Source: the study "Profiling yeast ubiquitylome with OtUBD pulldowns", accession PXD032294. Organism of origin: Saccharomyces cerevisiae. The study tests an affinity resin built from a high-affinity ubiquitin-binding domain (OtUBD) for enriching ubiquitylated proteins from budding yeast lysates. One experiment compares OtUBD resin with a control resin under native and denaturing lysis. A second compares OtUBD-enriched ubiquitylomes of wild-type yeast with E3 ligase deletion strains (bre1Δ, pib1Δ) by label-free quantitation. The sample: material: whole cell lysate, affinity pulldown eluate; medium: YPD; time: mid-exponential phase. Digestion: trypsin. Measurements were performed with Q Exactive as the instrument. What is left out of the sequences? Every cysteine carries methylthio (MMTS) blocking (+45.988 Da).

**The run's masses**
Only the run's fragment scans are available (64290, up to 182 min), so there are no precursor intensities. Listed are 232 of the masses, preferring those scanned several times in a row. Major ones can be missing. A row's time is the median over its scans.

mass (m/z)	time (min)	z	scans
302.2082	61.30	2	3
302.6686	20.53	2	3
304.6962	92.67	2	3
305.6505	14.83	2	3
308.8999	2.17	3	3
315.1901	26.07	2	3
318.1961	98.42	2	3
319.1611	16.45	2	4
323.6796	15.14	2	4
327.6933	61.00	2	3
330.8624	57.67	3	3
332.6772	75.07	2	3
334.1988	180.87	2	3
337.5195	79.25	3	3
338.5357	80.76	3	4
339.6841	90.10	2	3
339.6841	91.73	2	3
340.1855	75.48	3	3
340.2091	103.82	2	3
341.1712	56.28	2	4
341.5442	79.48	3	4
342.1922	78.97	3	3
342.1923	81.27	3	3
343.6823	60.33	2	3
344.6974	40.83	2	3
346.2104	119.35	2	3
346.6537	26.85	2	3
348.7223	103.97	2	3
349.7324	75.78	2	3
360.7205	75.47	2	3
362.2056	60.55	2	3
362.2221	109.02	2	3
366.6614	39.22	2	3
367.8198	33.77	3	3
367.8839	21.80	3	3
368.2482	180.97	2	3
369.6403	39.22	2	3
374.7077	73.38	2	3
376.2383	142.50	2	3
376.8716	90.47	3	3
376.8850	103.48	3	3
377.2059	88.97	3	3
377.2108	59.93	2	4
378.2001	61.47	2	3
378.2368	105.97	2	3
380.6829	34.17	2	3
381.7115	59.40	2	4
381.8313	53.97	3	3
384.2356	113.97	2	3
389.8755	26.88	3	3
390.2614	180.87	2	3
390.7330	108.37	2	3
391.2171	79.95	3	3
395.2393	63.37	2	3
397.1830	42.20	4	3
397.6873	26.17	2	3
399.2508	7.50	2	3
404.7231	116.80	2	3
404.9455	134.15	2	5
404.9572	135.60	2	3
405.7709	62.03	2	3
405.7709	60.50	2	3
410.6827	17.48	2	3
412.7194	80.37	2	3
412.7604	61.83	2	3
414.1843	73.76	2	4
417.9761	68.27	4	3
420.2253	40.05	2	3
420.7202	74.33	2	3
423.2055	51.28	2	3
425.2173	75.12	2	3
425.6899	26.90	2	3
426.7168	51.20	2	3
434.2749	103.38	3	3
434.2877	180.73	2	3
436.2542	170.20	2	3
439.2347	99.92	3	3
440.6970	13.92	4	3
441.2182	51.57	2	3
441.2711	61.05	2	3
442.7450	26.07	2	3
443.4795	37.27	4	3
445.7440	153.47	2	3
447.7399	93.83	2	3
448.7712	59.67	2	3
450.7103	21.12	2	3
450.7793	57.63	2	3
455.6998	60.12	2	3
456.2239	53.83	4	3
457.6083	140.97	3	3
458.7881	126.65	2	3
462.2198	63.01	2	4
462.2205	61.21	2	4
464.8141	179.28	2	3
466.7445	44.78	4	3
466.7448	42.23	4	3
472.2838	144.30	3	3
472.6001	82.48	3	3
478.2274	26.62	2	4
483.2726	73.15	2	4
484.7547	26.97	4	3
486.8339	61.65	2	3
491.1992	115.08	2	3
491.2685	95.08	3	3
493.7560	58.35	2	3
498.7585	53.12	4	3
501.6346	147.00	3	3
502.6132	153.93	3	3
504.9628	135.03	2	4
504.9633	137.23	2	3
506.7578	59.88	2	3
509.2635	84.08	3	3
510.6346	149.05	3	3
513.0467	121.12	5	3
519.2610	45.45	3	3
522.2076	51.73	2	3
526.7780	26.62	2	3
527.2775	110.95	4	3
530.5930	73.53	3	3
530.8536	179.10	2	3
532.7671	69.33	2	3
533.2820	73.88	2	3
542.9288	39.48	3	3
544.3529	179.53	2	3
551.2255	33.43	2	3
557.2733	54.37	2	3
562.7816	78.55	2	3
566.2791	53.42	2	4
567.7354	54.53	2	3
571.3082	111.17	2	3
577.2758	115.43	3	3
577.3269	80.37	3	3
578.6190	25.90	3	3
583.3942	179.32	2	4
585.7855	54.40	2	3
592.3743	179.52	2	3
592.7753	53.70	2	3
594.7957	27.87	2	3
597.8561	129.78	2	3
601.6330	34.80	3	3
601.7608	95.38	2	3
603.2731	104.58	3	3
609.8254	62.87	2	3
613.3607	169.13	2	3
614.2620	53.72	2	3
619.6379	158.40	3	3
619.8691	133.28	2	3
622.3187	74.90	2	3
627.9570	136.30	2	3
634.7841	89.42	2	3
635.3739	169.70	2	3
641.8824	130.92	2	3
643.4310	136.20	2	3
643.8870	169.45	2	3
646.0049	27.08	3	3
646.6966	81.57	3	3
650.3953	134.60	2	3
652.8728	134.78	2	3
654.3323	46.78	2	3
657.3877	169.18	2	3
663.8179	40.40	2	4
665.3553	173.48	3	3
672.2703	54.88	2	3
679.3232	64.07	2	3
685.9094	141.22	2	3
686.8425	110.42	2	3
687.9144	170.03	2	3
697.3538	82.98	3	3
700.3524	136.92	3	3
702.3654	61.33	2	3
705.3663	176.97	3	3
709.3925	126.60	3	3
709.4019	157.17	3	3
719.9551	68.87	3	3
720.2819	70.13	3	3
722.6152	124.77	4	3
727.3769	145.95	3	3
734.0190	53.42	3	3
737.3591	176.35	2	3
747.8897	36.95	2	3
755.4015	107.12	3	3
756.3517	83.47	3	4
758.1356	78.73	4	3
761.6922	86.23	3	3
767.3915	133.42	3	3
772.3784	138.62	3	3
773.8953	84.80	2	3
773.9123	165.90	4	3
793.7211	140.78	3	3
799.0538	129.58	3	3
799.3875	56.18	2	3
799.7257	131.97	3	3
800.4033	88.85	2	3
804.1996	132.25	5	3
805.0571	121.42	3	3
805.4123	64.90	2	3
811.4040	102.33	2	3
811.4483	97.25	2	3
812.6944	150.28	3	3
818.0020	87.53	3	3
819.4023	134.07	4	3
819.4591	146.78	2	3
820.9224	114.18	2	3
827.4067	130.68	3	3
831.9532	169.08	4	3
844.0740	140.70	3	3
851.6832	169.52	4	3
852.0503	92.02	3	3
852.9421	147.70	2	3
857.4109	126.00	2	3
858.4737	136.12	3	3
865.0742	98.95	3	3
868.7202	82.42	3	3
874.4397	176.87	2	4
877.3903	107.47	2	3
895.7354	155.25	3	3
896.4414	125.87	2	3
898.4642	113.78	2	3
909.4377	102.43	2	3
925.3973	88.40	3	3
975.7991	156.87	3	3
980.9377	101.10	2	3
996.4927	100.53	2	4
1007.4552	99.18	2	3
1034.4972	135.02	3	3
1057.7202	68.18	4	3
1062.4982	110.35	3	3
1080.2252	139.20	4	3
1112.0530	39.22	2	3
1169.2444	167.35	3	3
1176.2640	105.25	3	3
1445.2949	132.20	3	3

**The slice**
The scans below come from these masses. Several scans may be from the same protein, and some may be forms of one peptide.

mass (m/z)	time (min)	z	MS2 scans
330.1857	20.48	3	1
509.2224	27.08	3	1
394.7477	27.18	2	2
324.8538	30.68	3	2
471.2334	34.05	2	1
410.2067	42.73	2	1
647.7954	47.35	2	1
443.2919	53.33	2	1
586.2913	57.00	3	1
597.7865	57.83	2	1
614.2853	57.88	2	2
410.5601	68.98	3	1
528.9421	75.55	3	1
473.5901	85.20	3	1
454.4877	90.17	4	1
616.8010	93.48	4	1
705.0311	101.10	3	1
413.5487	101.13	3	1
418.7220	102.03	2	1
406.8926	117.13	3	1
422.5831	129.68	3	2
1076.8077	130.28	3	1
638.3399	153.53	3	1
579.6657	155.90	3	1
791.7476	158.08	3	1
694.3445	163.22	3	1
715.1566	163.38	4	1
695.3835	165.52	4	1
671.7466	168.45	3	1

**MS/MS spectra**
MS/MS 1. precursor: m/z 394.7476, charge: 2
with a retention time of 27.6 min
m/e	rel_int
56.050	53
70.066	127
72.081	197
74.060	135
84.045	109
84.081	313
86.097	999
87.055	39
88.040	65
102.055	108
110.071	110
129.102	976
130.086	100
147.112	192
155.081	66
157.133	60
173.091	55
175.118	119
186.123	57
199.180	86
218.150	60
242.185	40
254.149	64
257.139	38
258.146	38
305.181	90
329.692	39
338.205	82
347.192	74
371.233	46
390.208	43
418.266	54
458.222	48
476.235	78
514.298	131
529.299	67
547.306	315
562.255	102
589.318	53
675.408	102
Putative peptide: LKEISAK (firm, 99%)
Assignments:
84.045	imm E-H2O
84.081	imm K-NH3
86.097	imm L/I
102.055	imm E
129.102	y1-H2O
130.086	y1-NH3
147.112	y1
218.150	y2
242.185	b2
305.181	y3
329.692	y6-NH3++
338.205	y6++
371.233	b3
418.266	y4
529.299	y5-H2O
547.306	y5
675.408	y6

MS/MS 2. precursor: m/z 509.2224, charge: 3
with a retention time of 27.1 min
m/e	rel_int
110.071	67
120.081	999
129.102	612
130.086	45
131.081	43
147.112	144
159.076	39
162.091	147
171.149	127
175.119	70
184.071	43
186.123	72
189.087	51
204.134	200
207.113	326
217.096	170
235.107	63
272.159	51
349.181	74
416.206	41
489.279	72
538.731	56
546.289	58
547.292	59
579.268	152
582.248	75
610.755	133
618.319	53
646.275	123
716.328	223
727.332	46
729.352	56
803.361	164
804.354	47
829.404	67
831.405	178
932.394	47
Putative peptide: FSAGSGSESHTESSR (firm, 99%)
Assignments:
110.071	imm H
120.081	imm F
131.081	int(SA-CO)
159.076	int(SA)
175.119	y1
207.113	a2
217.096	b2-H2O
235.107	b2
349.181	y3
538.731	y10++
579.268	y5
582.248	y11++
610.755	y12++
646.275	y13++
716.328	y6
803.361	y7
932.394	y8

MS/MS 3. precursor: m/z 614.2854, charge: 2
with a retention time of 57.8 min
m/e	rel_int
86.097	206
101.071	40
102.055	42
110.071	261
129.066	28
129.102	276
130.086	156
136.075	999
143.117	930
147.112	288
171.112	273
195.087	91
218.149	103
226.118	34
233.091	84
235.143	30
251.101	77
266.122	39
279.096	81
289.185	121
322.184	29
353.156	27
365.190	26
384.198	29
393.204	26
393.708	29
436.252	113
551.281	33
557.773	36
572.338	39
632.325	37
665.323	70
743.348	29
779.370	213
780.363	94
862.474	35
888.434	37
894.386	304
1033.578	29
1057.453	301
Putative peptide: AVYDNNDFAAK (firm, 99%)
Assignments:
129.102	y1-H2O
130.086	y1-NH3
136.075	imm Y
143.117	a2
147.112	y1
171.112	b2
218.149	y2
251.101	int(YD-CO)
279.096	int(YD)
289.185	y3
436.252	y4
551.281	y5
665.323	y6
779.370	y7
894.386	y8
1057.453	y9

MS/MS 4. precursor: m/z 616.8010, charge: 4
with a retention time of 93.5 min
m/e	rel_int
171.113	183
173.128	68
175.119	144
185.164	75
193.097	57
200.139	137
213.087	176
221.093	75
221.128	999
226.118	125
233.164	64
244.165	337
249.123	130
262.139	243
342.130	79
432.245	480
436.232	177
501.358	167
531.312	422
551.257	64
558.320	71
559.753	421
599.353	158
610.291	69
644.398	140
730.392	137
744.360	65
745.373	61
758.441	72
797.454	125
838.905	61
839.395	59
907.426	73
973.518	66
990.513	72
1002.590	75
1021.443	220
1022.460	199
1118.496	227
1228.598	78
Putative peptide: TFSDDANKIKDPDEENIVGLDK with an M+1 precursor (fair, 70%); TFSDDAN[Deamidated]KIKDPDEENIVGLDK (speculative, 20%)
Assignments (top candidate):
221.128	a2
249.123	b2
262.139	y2
342.130	int(PDE)
432.245	y4
531.312	y5
644.398	y6
758.441	y7
1228.598	y11

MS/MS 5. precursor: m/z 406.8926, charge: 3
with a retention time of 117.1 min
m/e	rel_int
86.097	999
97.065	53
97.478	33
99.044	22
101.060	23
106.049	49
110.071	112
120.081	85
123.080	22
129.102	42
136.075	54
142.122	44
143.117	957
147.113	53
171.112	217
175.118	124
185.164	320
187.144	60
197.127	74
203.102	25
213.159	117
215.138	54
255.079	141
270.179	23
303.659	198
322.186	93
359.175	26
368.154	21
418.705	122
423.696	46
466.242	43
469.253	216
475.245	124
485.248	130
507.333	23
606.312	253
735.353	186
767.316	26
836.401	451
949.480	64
Putative peptide: GLVLTEHFFR (firm, 99%)
Assignments:
86.097	imm L/I
110.071	imm H
120.081	imm F
143.117	a2
171.112	b2
175.118	y1
185.164	int(LV-CO)
187.144	int(LT-CO)
197.127	int(LT-H2O)
213.159	int(LV)
215.138	int(LT)
270.179	b3
303.659	y4++
322.186	y2
359.175	y5-H2O++
368.154	int(TEH)
418.705	y6++
466.242	y7-H2O++
469.253	y3
475.245	y7++
606.312	y4
735.353	y5
836.401	y6
949.480	y7

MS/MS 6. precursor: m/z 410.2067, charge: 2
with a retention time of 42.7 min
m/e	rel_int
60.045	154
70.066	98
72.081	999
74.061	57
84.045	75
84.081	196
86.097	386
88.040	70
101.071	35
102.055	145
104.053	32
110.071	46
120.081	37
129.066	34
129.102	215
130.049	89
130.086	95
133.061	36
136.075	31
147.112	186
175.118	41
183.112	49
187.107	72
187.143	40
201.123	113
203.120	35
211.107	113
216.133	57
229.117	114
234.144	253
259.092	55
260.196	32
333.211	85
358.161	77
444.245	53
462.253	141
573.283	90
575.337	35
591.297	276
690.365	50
Putative peptide: [Acetyl]-SVEEVSK (firm, 99%)
Assignments:
60.045	imm S
72.081	imm V
84.045	imm E-H2O
84.081	imm K-NH3
102.055	a1
129.102	y1-H2O
130.049	b1
130.086	y1-NH3
147.112	y1
187.107	int(VS)
201.123	a2
211.107	b2-H2O
216.133	y2-H2O
229.117	b2
234.144	y2
259.092	int(EE)
333.211	y3
358.161	b3
444.245	y4-H2O
462.253	y4
573.283	y5-H2O
591.297	y5
690.365	y6

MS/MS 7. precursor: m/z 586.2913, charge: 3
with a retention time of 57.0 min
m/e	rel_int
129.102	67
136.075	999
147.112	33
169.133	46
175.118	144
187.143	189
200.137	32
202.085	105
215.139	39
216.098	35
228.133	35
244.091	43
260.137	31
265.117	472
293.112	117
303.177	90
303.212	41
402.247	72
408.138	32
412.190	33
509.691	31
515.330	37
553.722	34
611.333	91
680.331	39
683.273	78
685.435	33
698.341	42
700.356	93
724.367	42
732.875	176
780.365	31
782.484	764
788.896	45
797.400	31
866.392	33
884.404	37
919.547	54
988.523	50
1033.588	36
Putative peptide: YEDQSTNHPVAIVGAR (firm, 99%)
Assignments:
136.075	imm Y
175.118	y1
216.098	int(QS)
228.133	int(VGA)
244.091	int(DQ)
265.117	a2
293.112	b2
303.177	y3
402.247	y4
408.138	b3
515.330	y5
611.333	y12++
685.435	y7
724.367	y14-NH3++
732.875	y14++
782.484	y8
788.896	y15-NH3++
797.400	y15++
919.547	y9
1033.588	y10

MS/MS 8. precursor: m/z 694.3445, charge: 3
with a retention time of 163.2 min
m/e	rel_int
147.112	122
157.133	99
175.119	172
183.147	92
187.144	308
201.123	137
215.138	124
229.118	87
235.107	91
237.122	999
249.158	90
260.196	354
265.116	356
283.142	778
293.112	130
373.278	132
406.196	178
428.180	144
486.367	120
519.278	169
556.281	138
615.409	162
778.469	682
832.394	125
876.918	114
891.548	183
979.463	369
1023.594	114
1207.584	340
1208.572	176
Putative peptide: TYYAEQTSDMLYELLLK (firm, 99%)
Assignments:
147.112	y1
187.144	y3++
235.107	int(YA)
237.122	a2
260.196	y2
265.116	b2
293.112	int(YE)
373.278	y3
406.196	int(LYE)
428.180	b3
486.367	y4
519.278	int(LYEL)
615.409	y5
778.469	y6
891.548	y7

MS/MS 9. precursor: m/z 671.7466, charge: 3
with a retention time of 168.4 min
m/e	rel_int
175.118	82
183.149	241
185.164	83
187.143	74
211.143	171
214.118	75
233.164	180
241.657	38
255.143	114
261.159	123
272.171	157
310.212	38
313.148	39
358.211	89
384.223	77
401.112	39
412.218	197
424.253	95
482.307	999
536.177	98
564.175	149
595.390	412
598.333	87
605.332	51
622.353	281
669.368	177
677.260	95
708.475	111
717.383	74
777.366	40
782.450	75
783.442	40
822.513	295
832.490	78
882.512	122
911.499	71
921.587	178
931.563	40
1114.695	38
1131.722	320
Putative peptide: IFPLPTNVPIVNILPIPR (firm, 99%)
Assignments:
175.118	y1
183.149	int(PL-CO)
211.143	int(PL)
214.118	int(NV)
233.164	a2
241.657	y4++
255.143	y2-NH3
261.159	b2
272.171	y2
310.212	int(VPI)
313.148	int(PTN)
358.211	b3
412.218	int(PTNV)
424.253	int(NVPI)
482.307	y4
595.390	y5
622.353	int(PLPTNV)
708.475	y6
783.442	b7
822.513	y7
882.512	b8
921.587	y8
1114.695	y10-NH3
1131.722	y10

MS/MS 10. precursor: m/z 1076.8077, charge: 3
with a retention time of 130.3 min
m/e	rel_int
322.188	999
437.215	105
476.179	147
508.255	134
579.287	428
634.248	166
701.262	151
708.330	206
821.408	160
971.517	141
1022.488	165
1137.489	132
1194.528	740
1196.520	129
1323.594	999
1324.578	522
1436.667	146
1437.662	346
Putative peptide: AM[Oxidation]QEASPEDTEETLNQIEGDNSLEAADFR with an M+2 precursor (good, 90%)
Assignments:
322.188	y2
437.215	y3
476.179	b4
508.255	y4
579.287	y5
634.248	b6
701.262	int(PEDTEE)
708.330	y6
821.408	y7
1022.488	y9
1194.528	y11
1323.594	y12
1436.667	y13
1437.662	y13 13C

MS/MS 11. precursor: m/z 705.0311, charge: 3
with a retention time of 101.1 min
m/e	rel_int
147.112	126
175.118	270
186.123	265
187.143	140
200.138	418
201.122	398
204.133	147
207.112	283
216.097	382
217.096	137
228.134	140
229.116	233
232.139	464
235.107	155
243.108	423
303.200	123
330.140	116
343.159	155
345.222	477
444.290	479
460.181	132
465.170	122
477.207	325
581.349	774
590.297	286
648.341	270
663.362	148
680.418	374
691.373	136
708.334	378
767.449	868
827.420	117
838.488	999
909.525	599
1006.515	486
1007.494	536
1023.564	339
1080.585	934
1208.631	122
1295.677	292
Putative peptide: FSQNIDLSQGNAASVHVLGR (firm, 99%)
Assignments:
175.118	y1
200.138	int(NI-CO)
201.122	int(LS)
207.112	a2
216.097	int(SQ)
217.096	b2-H2O
228.134	int(NI)
229.116	int(ID)
232.139	y2
235.107	b2
243.108	int(QN)
330.140	int(SQN)
343.159	int(NID)
345.222	y3
444.290	y4
460.181	b4-NH3
477.207	b4
581.349	y5
590.297	b5
648.341	y13++
680.418	y6
767.449	y7
838.488	y8
909.525	y9
1023.564	y10
1080.585	y11
1295.677	y13

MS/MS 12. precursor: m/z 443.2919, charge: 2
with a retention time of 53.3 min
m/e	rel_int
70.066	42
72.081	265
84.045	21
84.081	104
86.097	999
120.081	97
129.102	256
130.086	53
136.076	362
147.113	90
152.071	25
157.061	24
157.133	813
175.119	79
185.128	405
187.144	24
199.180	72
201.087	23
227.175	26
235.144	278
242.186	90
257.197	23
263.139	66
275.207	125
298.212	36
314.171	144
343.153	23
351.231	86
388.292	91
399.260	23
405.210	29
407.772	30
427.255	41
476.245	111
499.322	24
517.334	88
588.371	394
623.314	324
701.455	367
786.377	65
Putative peptide: ALIAEIKK (tentative, 50%); ALLAEIKK (tentative, 50%)
Assignments (top candidate):
84.045	imm E-H2O
84.081	imm K-NH3
86.097	imm L/I
129.102	y1-H2O
130.086	y1-NH3
147.113	y1
157.133	a2
185.128	b2
199.180	int(LI-CO)
201.087	int(AE)
227.175	int(LI)
242.186	int(IK)
257.197	y2-H2O
275.207	y2
298.212	b3
314.171	int(IAE)
351.231	y6++
388.292	y3
399.260	y7-NH3++
407.772	y7++
427.255	int(LIAE)
499.322	y4-H2O
517.334	y4
588.371	y5
701.455	y6
Probably mixed in: VYFATER (2+, m/z 443.23): y1 175.119, b2 263.139, y3 405.210, y4 476.245, y5 623.314, y6 786.377

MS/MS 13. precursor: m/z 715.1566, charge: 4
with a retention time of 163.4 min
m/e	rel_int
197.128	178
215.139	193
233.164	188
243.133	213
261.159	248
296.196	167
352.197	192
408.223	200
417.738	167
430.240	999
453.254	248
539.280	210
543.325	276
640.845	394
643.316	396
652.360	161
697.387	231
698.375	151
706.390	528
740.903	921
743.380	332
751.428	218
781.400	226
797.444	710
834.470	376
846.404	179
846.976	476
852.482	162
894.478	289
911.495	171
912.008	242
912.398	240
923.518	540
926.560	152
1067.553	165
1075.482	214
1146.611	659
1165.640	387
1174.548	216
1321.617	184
Putative peptide: LPNVDLVTALEVLSLGRPNLPTHNFK (firm, 98%)
Assignments:
215.139	int(LE-CO)
243.133	int(LE)
408.223	y3
539.280	b5
640.845	y11++
652.360	b6
697.387	y12++
740.903	y13++
743.380	y6
751.428	b7
797.444	y14++
834.470	b8-H2O
846.976	y15++
852.482	b8
911.495	y16++
923.518	b9
1067.553	y9
1165.640	b11
Probably mixed in: THLYQPGDYVFLVPVVFSNHIPETIYLPSAR (5+, m/z 715.38): b3 352.197, y4 430.240, y5 543.325, b5 643.316, y6 706.390, b9 1075.482, y10 1146.611, b10 1174.548, b11 1321.617

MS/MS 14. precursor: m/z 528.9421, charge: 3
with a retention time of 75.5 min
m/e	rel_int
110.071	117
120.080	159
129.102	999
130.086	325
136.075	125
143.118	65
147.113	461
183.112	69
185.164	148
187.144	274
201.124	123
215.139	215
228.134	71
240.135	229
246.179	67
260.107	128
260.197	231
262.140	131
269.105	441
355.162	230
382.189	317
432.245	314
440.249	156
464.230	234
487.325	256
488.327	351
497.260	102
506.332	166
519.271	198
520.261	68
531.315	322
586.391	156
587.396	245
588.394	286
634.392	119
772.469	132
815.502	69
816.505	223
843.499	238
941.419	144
Putative peptide: IKDPDEENIVGLDK (good, 90%)
Assignments:
129.102	y1-H2O
130.086	y1-NH3
147.113	y1
262.140	y2
432.245	y4
531.315	y5
941.419	b8

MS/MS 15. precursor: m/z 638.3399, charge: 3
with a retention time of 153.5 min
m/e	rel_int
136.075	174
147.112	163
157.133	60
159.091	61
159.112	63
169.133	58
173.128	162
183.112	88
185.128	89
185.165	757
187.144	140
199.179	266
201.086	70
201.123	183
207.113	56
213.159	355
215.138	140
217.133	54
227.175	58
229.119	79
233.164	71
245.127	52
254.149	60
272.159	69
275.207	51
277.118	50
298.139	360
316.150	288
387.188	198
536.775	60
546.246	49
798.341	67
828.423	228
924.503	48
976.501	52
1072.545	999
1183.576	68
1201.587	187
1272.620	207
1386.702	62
Putative peptide: VLLDSLAEPFFENYKK (good, 90%)
Assignments:
136.075	imm Y
147.112	y1
157.133	int(LA-CO)
173.128	int(SL-CO)
183.112	int(SL-H2O)
185.128	int(LA)
185.165	a2
199.179	int(LL-CO)
201.086	int(AE)
201.123	int(SL)
213.159	b2
217.133	int(PF-CO)
227.175	int(LL)
229.119	int(LD)
245.127	int(PF)
254.149	int(SLA-H2O)
272.159	int(SLA)
275.207	y2
277.118	int(FE)
298.139	int(AEP)
316.150	int(LDS)
387.188	int(DSLA)
536.775	y8++
798.341	int(PFFENY)
828.423	y6
1072.545	y8
1183.576	y9-H2O
1201.587	y9
1272.620	y10

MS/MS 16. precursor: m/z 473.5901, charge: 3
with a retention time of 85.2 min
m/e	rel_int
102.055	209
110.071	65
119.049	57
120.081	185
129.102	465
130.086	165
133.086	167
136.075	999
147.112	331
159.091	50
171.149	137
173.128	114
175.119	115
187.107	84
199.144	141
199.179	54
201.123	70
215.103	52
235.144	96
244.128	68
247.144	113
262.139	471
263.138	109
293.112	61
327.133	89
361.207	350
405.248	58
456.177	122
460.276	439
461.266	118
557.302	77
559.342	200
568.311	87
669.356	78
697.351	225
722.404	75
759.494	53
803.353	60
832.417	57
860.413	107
Putative peptide: KIYYEYVVVDK (firm, 99%)
Assignments:
102.055	imm E
129.102	y1-H2O
130.086	y1-NH3
136.075	imm Y
147.112	y1
171.149	int(VV-CO)
187.107	int(VD-CO)
199.144	int(VV)
215.103	int(VD)
235.144	int(YV-CO)
244.128	y2-H2O
262.139	y2
263.138	int(YV)
293.112	int(YE)
327.133	int(YY)
361.207	y3
405.248	b3
456.177	int(YYE)
460.276	y4
559.342	y5
568.311	b4
669.356	a5
697.351	b5
722.404	y6
832.417	a6
860.413	b6

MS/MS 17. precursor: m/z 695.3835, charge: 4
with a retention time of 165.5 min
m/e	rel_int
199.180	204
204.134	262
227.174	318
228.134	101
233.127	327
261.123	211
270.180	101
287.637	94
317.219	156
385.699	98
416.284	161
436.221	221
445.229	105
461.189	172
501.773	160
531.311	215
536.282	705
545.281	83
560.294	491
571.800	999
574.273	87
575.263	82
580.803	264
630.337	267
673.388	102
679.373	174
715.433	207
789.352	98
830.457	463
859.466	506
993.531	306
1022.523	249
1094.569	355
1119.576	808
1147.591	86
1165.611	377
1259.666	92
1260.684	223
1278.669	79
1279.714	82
Putative peptide: HDAHLLTTLSAVQILATYDALDVLGK (firm, 99%)
Assignments:
199.180	int(LL-CO)
204.134	y2
227.174	int(LL)
228.134	int(VQ)
270.180	int(VLG)
287.637	b5++
317.219	y3
385.699	b7-H2O++
416.284	y4
436.221	b8-H2O++
445.229	b8++
461.189	b4
501.773	b9++
531.311	y5
536.282	b10-H2O++
545.281	b10++
571.800	b11-H2O++
574.273	b5
580.803	b11++
630.337	b12++
715.433	y7
830.457	y8
993.531	y9
1094.569	y10
1147.591	y11-H2O
1165.611	y11
1259.666	b12
1260.684	y12-H2O
1278.669	y12

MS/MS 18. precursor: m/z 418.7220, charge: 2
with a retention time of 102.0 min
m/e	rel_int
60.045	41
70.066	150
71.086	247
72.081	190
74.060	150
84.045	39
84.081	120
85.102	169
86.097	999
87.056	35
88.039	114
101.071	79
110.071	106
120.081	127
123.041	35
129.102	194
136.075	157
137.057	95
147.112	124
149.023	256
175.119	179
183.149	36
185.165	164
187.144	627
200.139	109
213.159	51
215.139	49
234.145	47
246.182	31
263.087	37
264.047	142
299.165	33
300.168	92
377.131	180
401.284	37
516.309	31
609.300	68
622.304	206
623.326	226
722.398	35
Putative peptide: NLCLLSK (fair, 80%)
Assignments:
60.045	imm S
84.081	imm K-NH3
86.097	imm L/I
87.056	a1
129.102	y1-H2O
147.112	y1
200.139	a2
234.145	y2
377.131	b3
609.300	y5
722.398	y6

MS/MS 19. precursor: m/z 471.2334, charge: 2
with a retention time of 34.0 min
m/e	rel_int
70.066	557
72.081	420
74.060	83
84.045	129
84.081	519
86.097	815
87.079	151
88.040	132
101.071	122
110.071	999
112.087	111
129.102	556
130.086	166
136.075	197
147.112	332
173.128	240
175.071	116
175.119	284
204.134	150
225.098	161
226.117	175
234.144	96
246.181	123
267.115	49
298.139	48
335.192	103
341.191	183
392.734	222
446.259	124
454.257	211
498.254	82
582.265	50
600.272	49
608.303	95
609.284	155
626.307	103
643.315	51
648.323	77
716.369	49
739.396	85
Putative peptide: DSIQYTSK (firm, 99%)
Assignments:
74.060	imm T
84.045	imm Q-NH3
84.081	imm K-NH3
86.097	imm L/I
88.040	a1
101.071	imm Q
129.102	y1-H2O
130.086	y1-NH3
136.075	imm Y
147.112	y1
175.071	a2
234.144	y2
298.139	b3-H2O
335.192	y3
498.254	y4
608.303	y5-H2O
609.284	y5-NH3
626.307	y5
739.396	y6

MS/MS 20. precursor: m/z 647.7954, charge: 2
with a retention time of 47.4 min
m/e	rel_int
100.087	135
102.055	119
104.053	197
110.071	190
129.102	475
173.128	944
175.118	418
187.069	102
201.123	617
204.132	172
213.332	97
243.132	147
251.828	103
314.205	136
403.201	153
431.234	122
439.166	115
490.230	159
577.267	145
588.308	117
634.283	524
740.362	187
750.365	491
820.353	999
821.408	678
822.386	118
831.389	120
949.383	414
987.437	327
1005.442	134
Putative peptide: unassigned

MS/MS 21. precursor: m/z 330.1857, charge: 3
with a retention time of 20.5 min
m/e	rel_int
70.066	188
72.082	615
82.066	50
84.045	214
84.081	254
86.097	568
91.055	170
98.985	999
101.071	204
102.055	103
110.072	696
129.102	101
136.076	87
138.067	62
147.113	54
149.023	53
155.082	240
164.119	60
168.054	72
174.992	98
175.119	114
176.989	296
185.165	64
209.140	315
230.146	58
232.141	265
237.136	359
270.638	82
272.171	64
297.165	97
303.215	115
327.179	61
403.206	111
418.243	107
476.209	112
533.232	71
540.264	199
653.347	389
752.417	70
Putative peptide: VHVLHNNR (firm, 99%)
Assignments:
72.082	imm V
86.097	imm L/I
110.072	imm H
175.119	y1
209.140	a2
237.136	b2
270.638	y4++
297.165	y7+++
327.179	y5++
403.206	y3
540.264	y4
653.347	y5
752.417	y6

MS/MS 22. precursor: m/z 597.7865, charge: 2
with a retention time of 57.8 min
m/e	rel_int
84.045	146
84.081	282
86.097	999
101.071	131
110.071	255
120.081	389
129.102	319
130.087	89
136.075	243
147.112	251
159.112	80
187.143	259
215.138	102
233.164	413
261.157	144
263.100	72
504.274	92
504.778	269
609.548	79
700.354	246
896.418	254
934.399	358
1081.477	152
Putative peptide: IFDEDNSINK (good, 90%)
Assignments:
84.045	imm E-H2O
84.081	imm K-NH3
86.097	imm L/I
120.081	imm F
129.102	y1-H2O
130.087	y1-NH3
147.112	y1
233.164	a2
261.157	b2
934.399	b8
1081.477	y9

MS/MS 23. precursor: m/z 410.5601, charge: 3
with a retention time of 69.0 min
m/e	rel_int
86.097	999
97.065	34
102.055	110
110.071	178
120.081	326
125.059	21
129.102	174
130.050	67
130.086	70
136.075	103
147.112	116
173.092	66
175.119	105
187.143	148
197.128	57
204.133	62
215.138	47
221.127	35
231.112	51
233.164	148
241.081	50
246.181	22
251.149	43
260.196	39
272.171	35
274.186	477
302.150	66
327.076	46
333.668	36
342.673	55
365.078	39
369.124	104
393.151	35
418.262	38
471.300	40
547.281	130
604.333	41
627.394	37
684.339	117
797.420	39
Putative peptide: IFTALHTGDVR (good, 95%)
Assignments:
86.097	imm L/I
110.071	imm H
120.081	imm F
173.092	int(TA)
175.119	y1
233.164	a2
251.149	int(LH)
274.186	y2
333.668	y6-H2O++
342.673	y6++
547.281	y5
684.339	y6
797.420	y7

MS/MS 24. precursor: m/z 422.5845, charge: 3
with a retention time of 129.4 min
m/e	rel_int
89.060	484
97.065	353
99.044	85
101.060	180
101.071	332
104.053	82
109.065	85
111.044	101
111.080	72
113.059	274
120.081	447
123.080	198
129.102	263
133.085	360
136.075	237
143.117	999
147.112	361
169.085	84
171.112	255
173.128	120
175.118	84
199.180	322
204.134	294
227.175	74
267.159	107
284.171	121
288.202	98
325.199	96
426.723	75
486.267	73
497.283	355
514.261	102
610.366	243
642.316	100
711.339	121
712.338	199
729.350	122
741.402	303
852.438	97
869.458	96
Putative peptide: GILLQMLGGVHK (firm, 99%)
Assignments:
101.071	imm Q
104.053	imm M
129.102	y1-H2O
143.117	a2
147.112	y1
171.112	b2
284.171	y2
426.723	y8-NH3++
497.283	y5
610.366	y6
741.402	y7
852.438	y8-NH3
869.458	y8

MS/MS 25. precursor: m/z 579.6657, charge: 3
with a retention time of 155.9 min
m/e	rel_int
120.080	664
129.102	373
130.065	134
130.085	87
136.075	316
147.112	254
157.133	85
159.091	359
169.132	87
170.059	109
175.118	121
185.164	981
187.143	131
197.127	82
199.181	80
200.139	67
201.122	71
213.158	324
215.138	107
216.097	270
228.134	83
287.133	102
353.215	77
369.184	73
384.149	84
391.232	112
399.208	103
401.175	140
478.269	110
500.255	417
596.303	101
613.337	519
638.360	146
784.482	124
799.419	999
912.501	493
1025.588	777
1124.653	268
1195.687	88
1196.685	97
Putative peptide: VLNTNAVLLWITHSR (firm, 99%)
Assignments:
159.091	imm W
175.118	y1
185.164	a2
187.143	int(IT-CO)
197.127	int(IT-H2O)
200.139	int(LN-CO)
213.158	b2
215.138	int(IT)
216.097	int(NT)
228.134	int(LN)
287.133	int(TNA)
399.208	y3
401.175	int(NTNA)
500.255	y4
596.303	b6-NH3
799.419	y6
912.501	y7
1025.588	y8
1124.653	b10
1195.687	y10
1196.685	y10 13C

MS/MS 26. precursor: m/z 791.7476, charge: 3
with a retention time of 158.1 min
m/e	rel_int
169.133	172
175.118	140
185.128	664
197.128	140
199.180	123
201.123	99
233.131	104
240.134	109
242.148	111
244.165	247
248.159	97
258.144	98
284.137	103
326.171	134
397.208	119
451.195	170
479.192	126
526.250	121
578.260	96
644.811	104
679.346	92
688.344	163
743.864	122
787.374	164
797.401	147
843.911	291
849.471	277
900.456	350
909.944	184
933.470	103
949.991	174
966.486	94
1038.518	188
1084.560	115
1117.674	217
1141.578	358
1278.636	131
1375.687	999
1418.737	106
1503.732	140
Putative peptide: IALGSLTDVQPHGSAFSWAFLR (good, 90%)
Assignments:
175.118	y1
185.128	b2
201.123	int(SL)
240.134	int(LGS-H2O)
242.148	int(ALG)
258.144	int(LGS)
679.346	y12-H2O++
688.344	y12++
743.864	y13-NH3++
909.944	y16++
966.486	y17++
1038.518	y19++
1084.560	y9
1141.578	y10
1278.636	y11
1375.687	y12
1503.732	y13

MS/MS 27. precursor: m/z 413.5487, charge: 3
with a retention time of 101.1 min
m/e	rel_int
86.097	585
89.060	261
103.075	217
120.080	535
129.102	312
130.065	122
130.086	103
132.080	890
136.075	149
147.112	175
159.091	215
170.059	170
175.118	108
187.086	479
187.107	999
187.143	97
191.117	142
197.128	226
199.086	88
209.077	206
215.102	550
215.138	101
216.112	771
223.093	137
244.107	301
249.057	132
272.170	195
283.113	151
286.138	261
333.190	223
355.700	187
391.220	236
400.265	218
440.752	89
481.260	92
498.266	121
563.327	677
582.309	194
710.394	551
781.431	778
Putative peptide: GWDVAFYKPR (firm, 99%)
Assignments:
120.080	imm F
136.075	imm Y
159.091	imm W
175.118	y1
187.107	int(DV-CO)
215.102	int(DV)
216.112	a2
244.107	b2
272.170	y2
286.138	int(DVA)
355.700	y5++
391.220	y6++
400.265	y3
440.752	y7++
498.266	y8++
563.327	y4
710.394	y5
781.431	y6

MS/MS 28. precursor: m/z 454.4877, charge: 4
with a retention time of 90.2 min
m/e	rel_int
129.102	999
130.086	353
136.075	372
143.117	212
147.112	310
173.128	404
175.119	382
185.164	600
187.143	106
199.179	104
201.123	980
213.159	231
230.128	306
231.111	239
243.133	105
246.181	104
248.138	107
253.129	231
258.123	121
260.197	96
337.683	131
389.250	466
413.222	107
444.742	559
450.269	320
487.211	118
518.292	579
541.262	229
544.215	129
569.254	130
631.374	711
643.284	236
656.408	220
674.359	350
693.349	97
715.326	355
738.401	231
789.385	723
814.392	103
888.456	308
Putative peptide: DIKDENVIVDSHGFVK (firm, 99%)
Assignments:
129.102	y1-H2O
130.086	y1-NH3
147.112	y1
201.123	a2
246.181	y2
337.683	y6++
450.269	y4
487.211	int(KDEN)
674.359	y6
715.326	b6
789.385	y7
814.392	b7
888.456	y8

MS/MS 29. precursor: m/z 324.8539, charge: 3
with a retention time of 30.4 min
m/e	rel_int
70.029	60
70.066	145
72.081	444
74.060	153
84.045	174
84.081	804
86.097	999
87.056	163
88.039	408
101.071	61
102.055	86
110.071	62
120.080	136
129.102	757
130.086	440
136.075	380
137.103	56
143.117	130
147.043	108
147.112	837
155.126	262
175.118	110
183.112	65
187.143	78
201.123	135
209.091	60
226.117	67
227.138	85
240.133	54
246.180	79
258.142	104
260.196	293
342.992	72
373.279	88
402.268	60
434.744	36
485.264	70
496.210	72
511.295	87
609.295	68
Putative peptide: NKQNDLIK (good, 90%)
Assignments:
74.060	y1++
84.045	imm Q-NH3
84.081	imm K-NH3
86.097	imm L/I
87.056	a1
88.039	imm D
101.071	imm Q
129.102	y1-H2O
130.086	y1-NH3
147.112	y1
187.143	y3++
226.117	b2-NH3
260.196	y2
373.279	y3

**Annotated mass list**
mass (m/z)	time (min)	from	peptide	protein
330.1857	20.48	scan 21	VHVLHNNR	PFF1 (or a close relative)
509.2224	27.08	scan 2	FSAGSGSESHTESSR	PEX25
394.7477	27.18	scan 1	LKEISAK	EMC2
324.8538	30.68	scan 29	NKQNDLIK	EMC2
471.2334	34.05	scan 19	DSIQYTSK	PFF1 (or a close relative)
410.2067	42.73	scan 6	[Acetyl]-SVEEVSK	CDC33
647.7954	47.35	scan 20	unassigned	-
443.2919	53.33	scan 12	ALIAEIKK (I or L uncertain)	RPL6B (or a close relative)
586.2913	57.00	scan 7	YEDQSTNHPVAIVGAR	GSC2
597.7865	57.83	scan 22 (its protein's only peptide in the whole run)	IFDEDNSINK	MTF2 (rests on one peptide)
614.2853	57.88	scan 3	AVYDNNDFAAK	EFR3
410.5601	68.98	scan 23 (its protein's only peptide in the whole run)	IFTALHTGDVR	EEB1 (rests on one peptide)
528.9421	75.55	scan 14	IKDPDEENIVGLDK	EFR3
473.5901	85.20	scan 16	KIYYEYVVVDK	FUR4
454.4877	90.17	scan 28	DIKDENVIVDSHGFVK	PSK2
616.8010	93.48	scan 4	TFSDDANKIKDPDEENIVGLDK with an M+1 precursor (uncertain)	EFR3
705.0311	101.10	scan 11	FSQNIDLSQGNAASVHVLGR	PFF1 (or a close relative)
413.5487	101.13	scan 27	GWDVAFYKPR	PFF1 (or a close relative)
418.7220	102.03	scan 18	NLCLLSK (uncertain)	ESA1, if the peptide is right
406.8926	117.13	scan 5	GLVLTEHFFR	PSK2 (or a close relative)
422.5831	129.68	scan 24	GILLQMLGGVHK	MCM6
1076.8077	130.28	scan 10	AM[Oxidation]QEASPEDTEETLNQIEGDNSLEAADFR with an M+2 precursor	GSC2
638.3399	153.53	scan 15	VLLDSLAEPFFENYKK	PSK2
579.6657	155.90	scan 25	VLNTNAVLLWITHSR	PSK2
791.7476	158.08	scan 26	IALGSLTDVQPHGSAFSWAFLR	FUR4
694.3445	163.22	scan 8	TYYAEQTSDMLYELLLK	EFR3
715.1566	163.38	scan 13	LPNVDLVTALEVLSLGRPNLPTHNFK	RGR1
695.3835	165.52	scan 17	HDAHLLTTLSAVQILATYDALDVLGK	BET2
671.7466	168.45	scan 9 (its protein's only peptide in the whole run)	IFPLPTNVPIVNILPIPR	SRO7 (rests on one peptide)

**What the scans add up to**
- Scans 1 and 29: 2 peptides of ER membrane protein complex subunit 2 (EMC2, P47133). These scans cover residues 257-264 and 270-276 of its 292 residues.
- Scans 3, 4, 8 and 14: 4 peptides of Protein EFR3 (EFR3, Q03653). These scans cover residues 372-388, 594-604 and 698-719 of its 782 residues.
- Scans 5, 15, 25 and 28: 4 peptides of Serine/threonine-protein kinase PSK2 (PSK2, Q08217). These scans cover residues 224-239, 593-602, 639-653 and 975-990 of its 1101 residues. 1 of the peptides could also come from a close relative.
- Scans 7 and 10: 2 peptides of 1,3-beta-glucan synthase component GSC2 (GSC2, P40989). These scans cover residues 279-307 and 1158-1173 of its 1895 residues.
- Scans 11, 19, 21 and 27: 4 peptides of Vacuolar membrane protease (PFF1, P38244). These scans cover residues 287-296, 304-311, 726-745 and 803-810 of its 976 residues. Each could also come from a close relative.
- Scans 16 and 26: 2 peptides of Uracil permease (FUR4, P05316). These scans cover residues 74-84 and 295-316 of its 633 residues.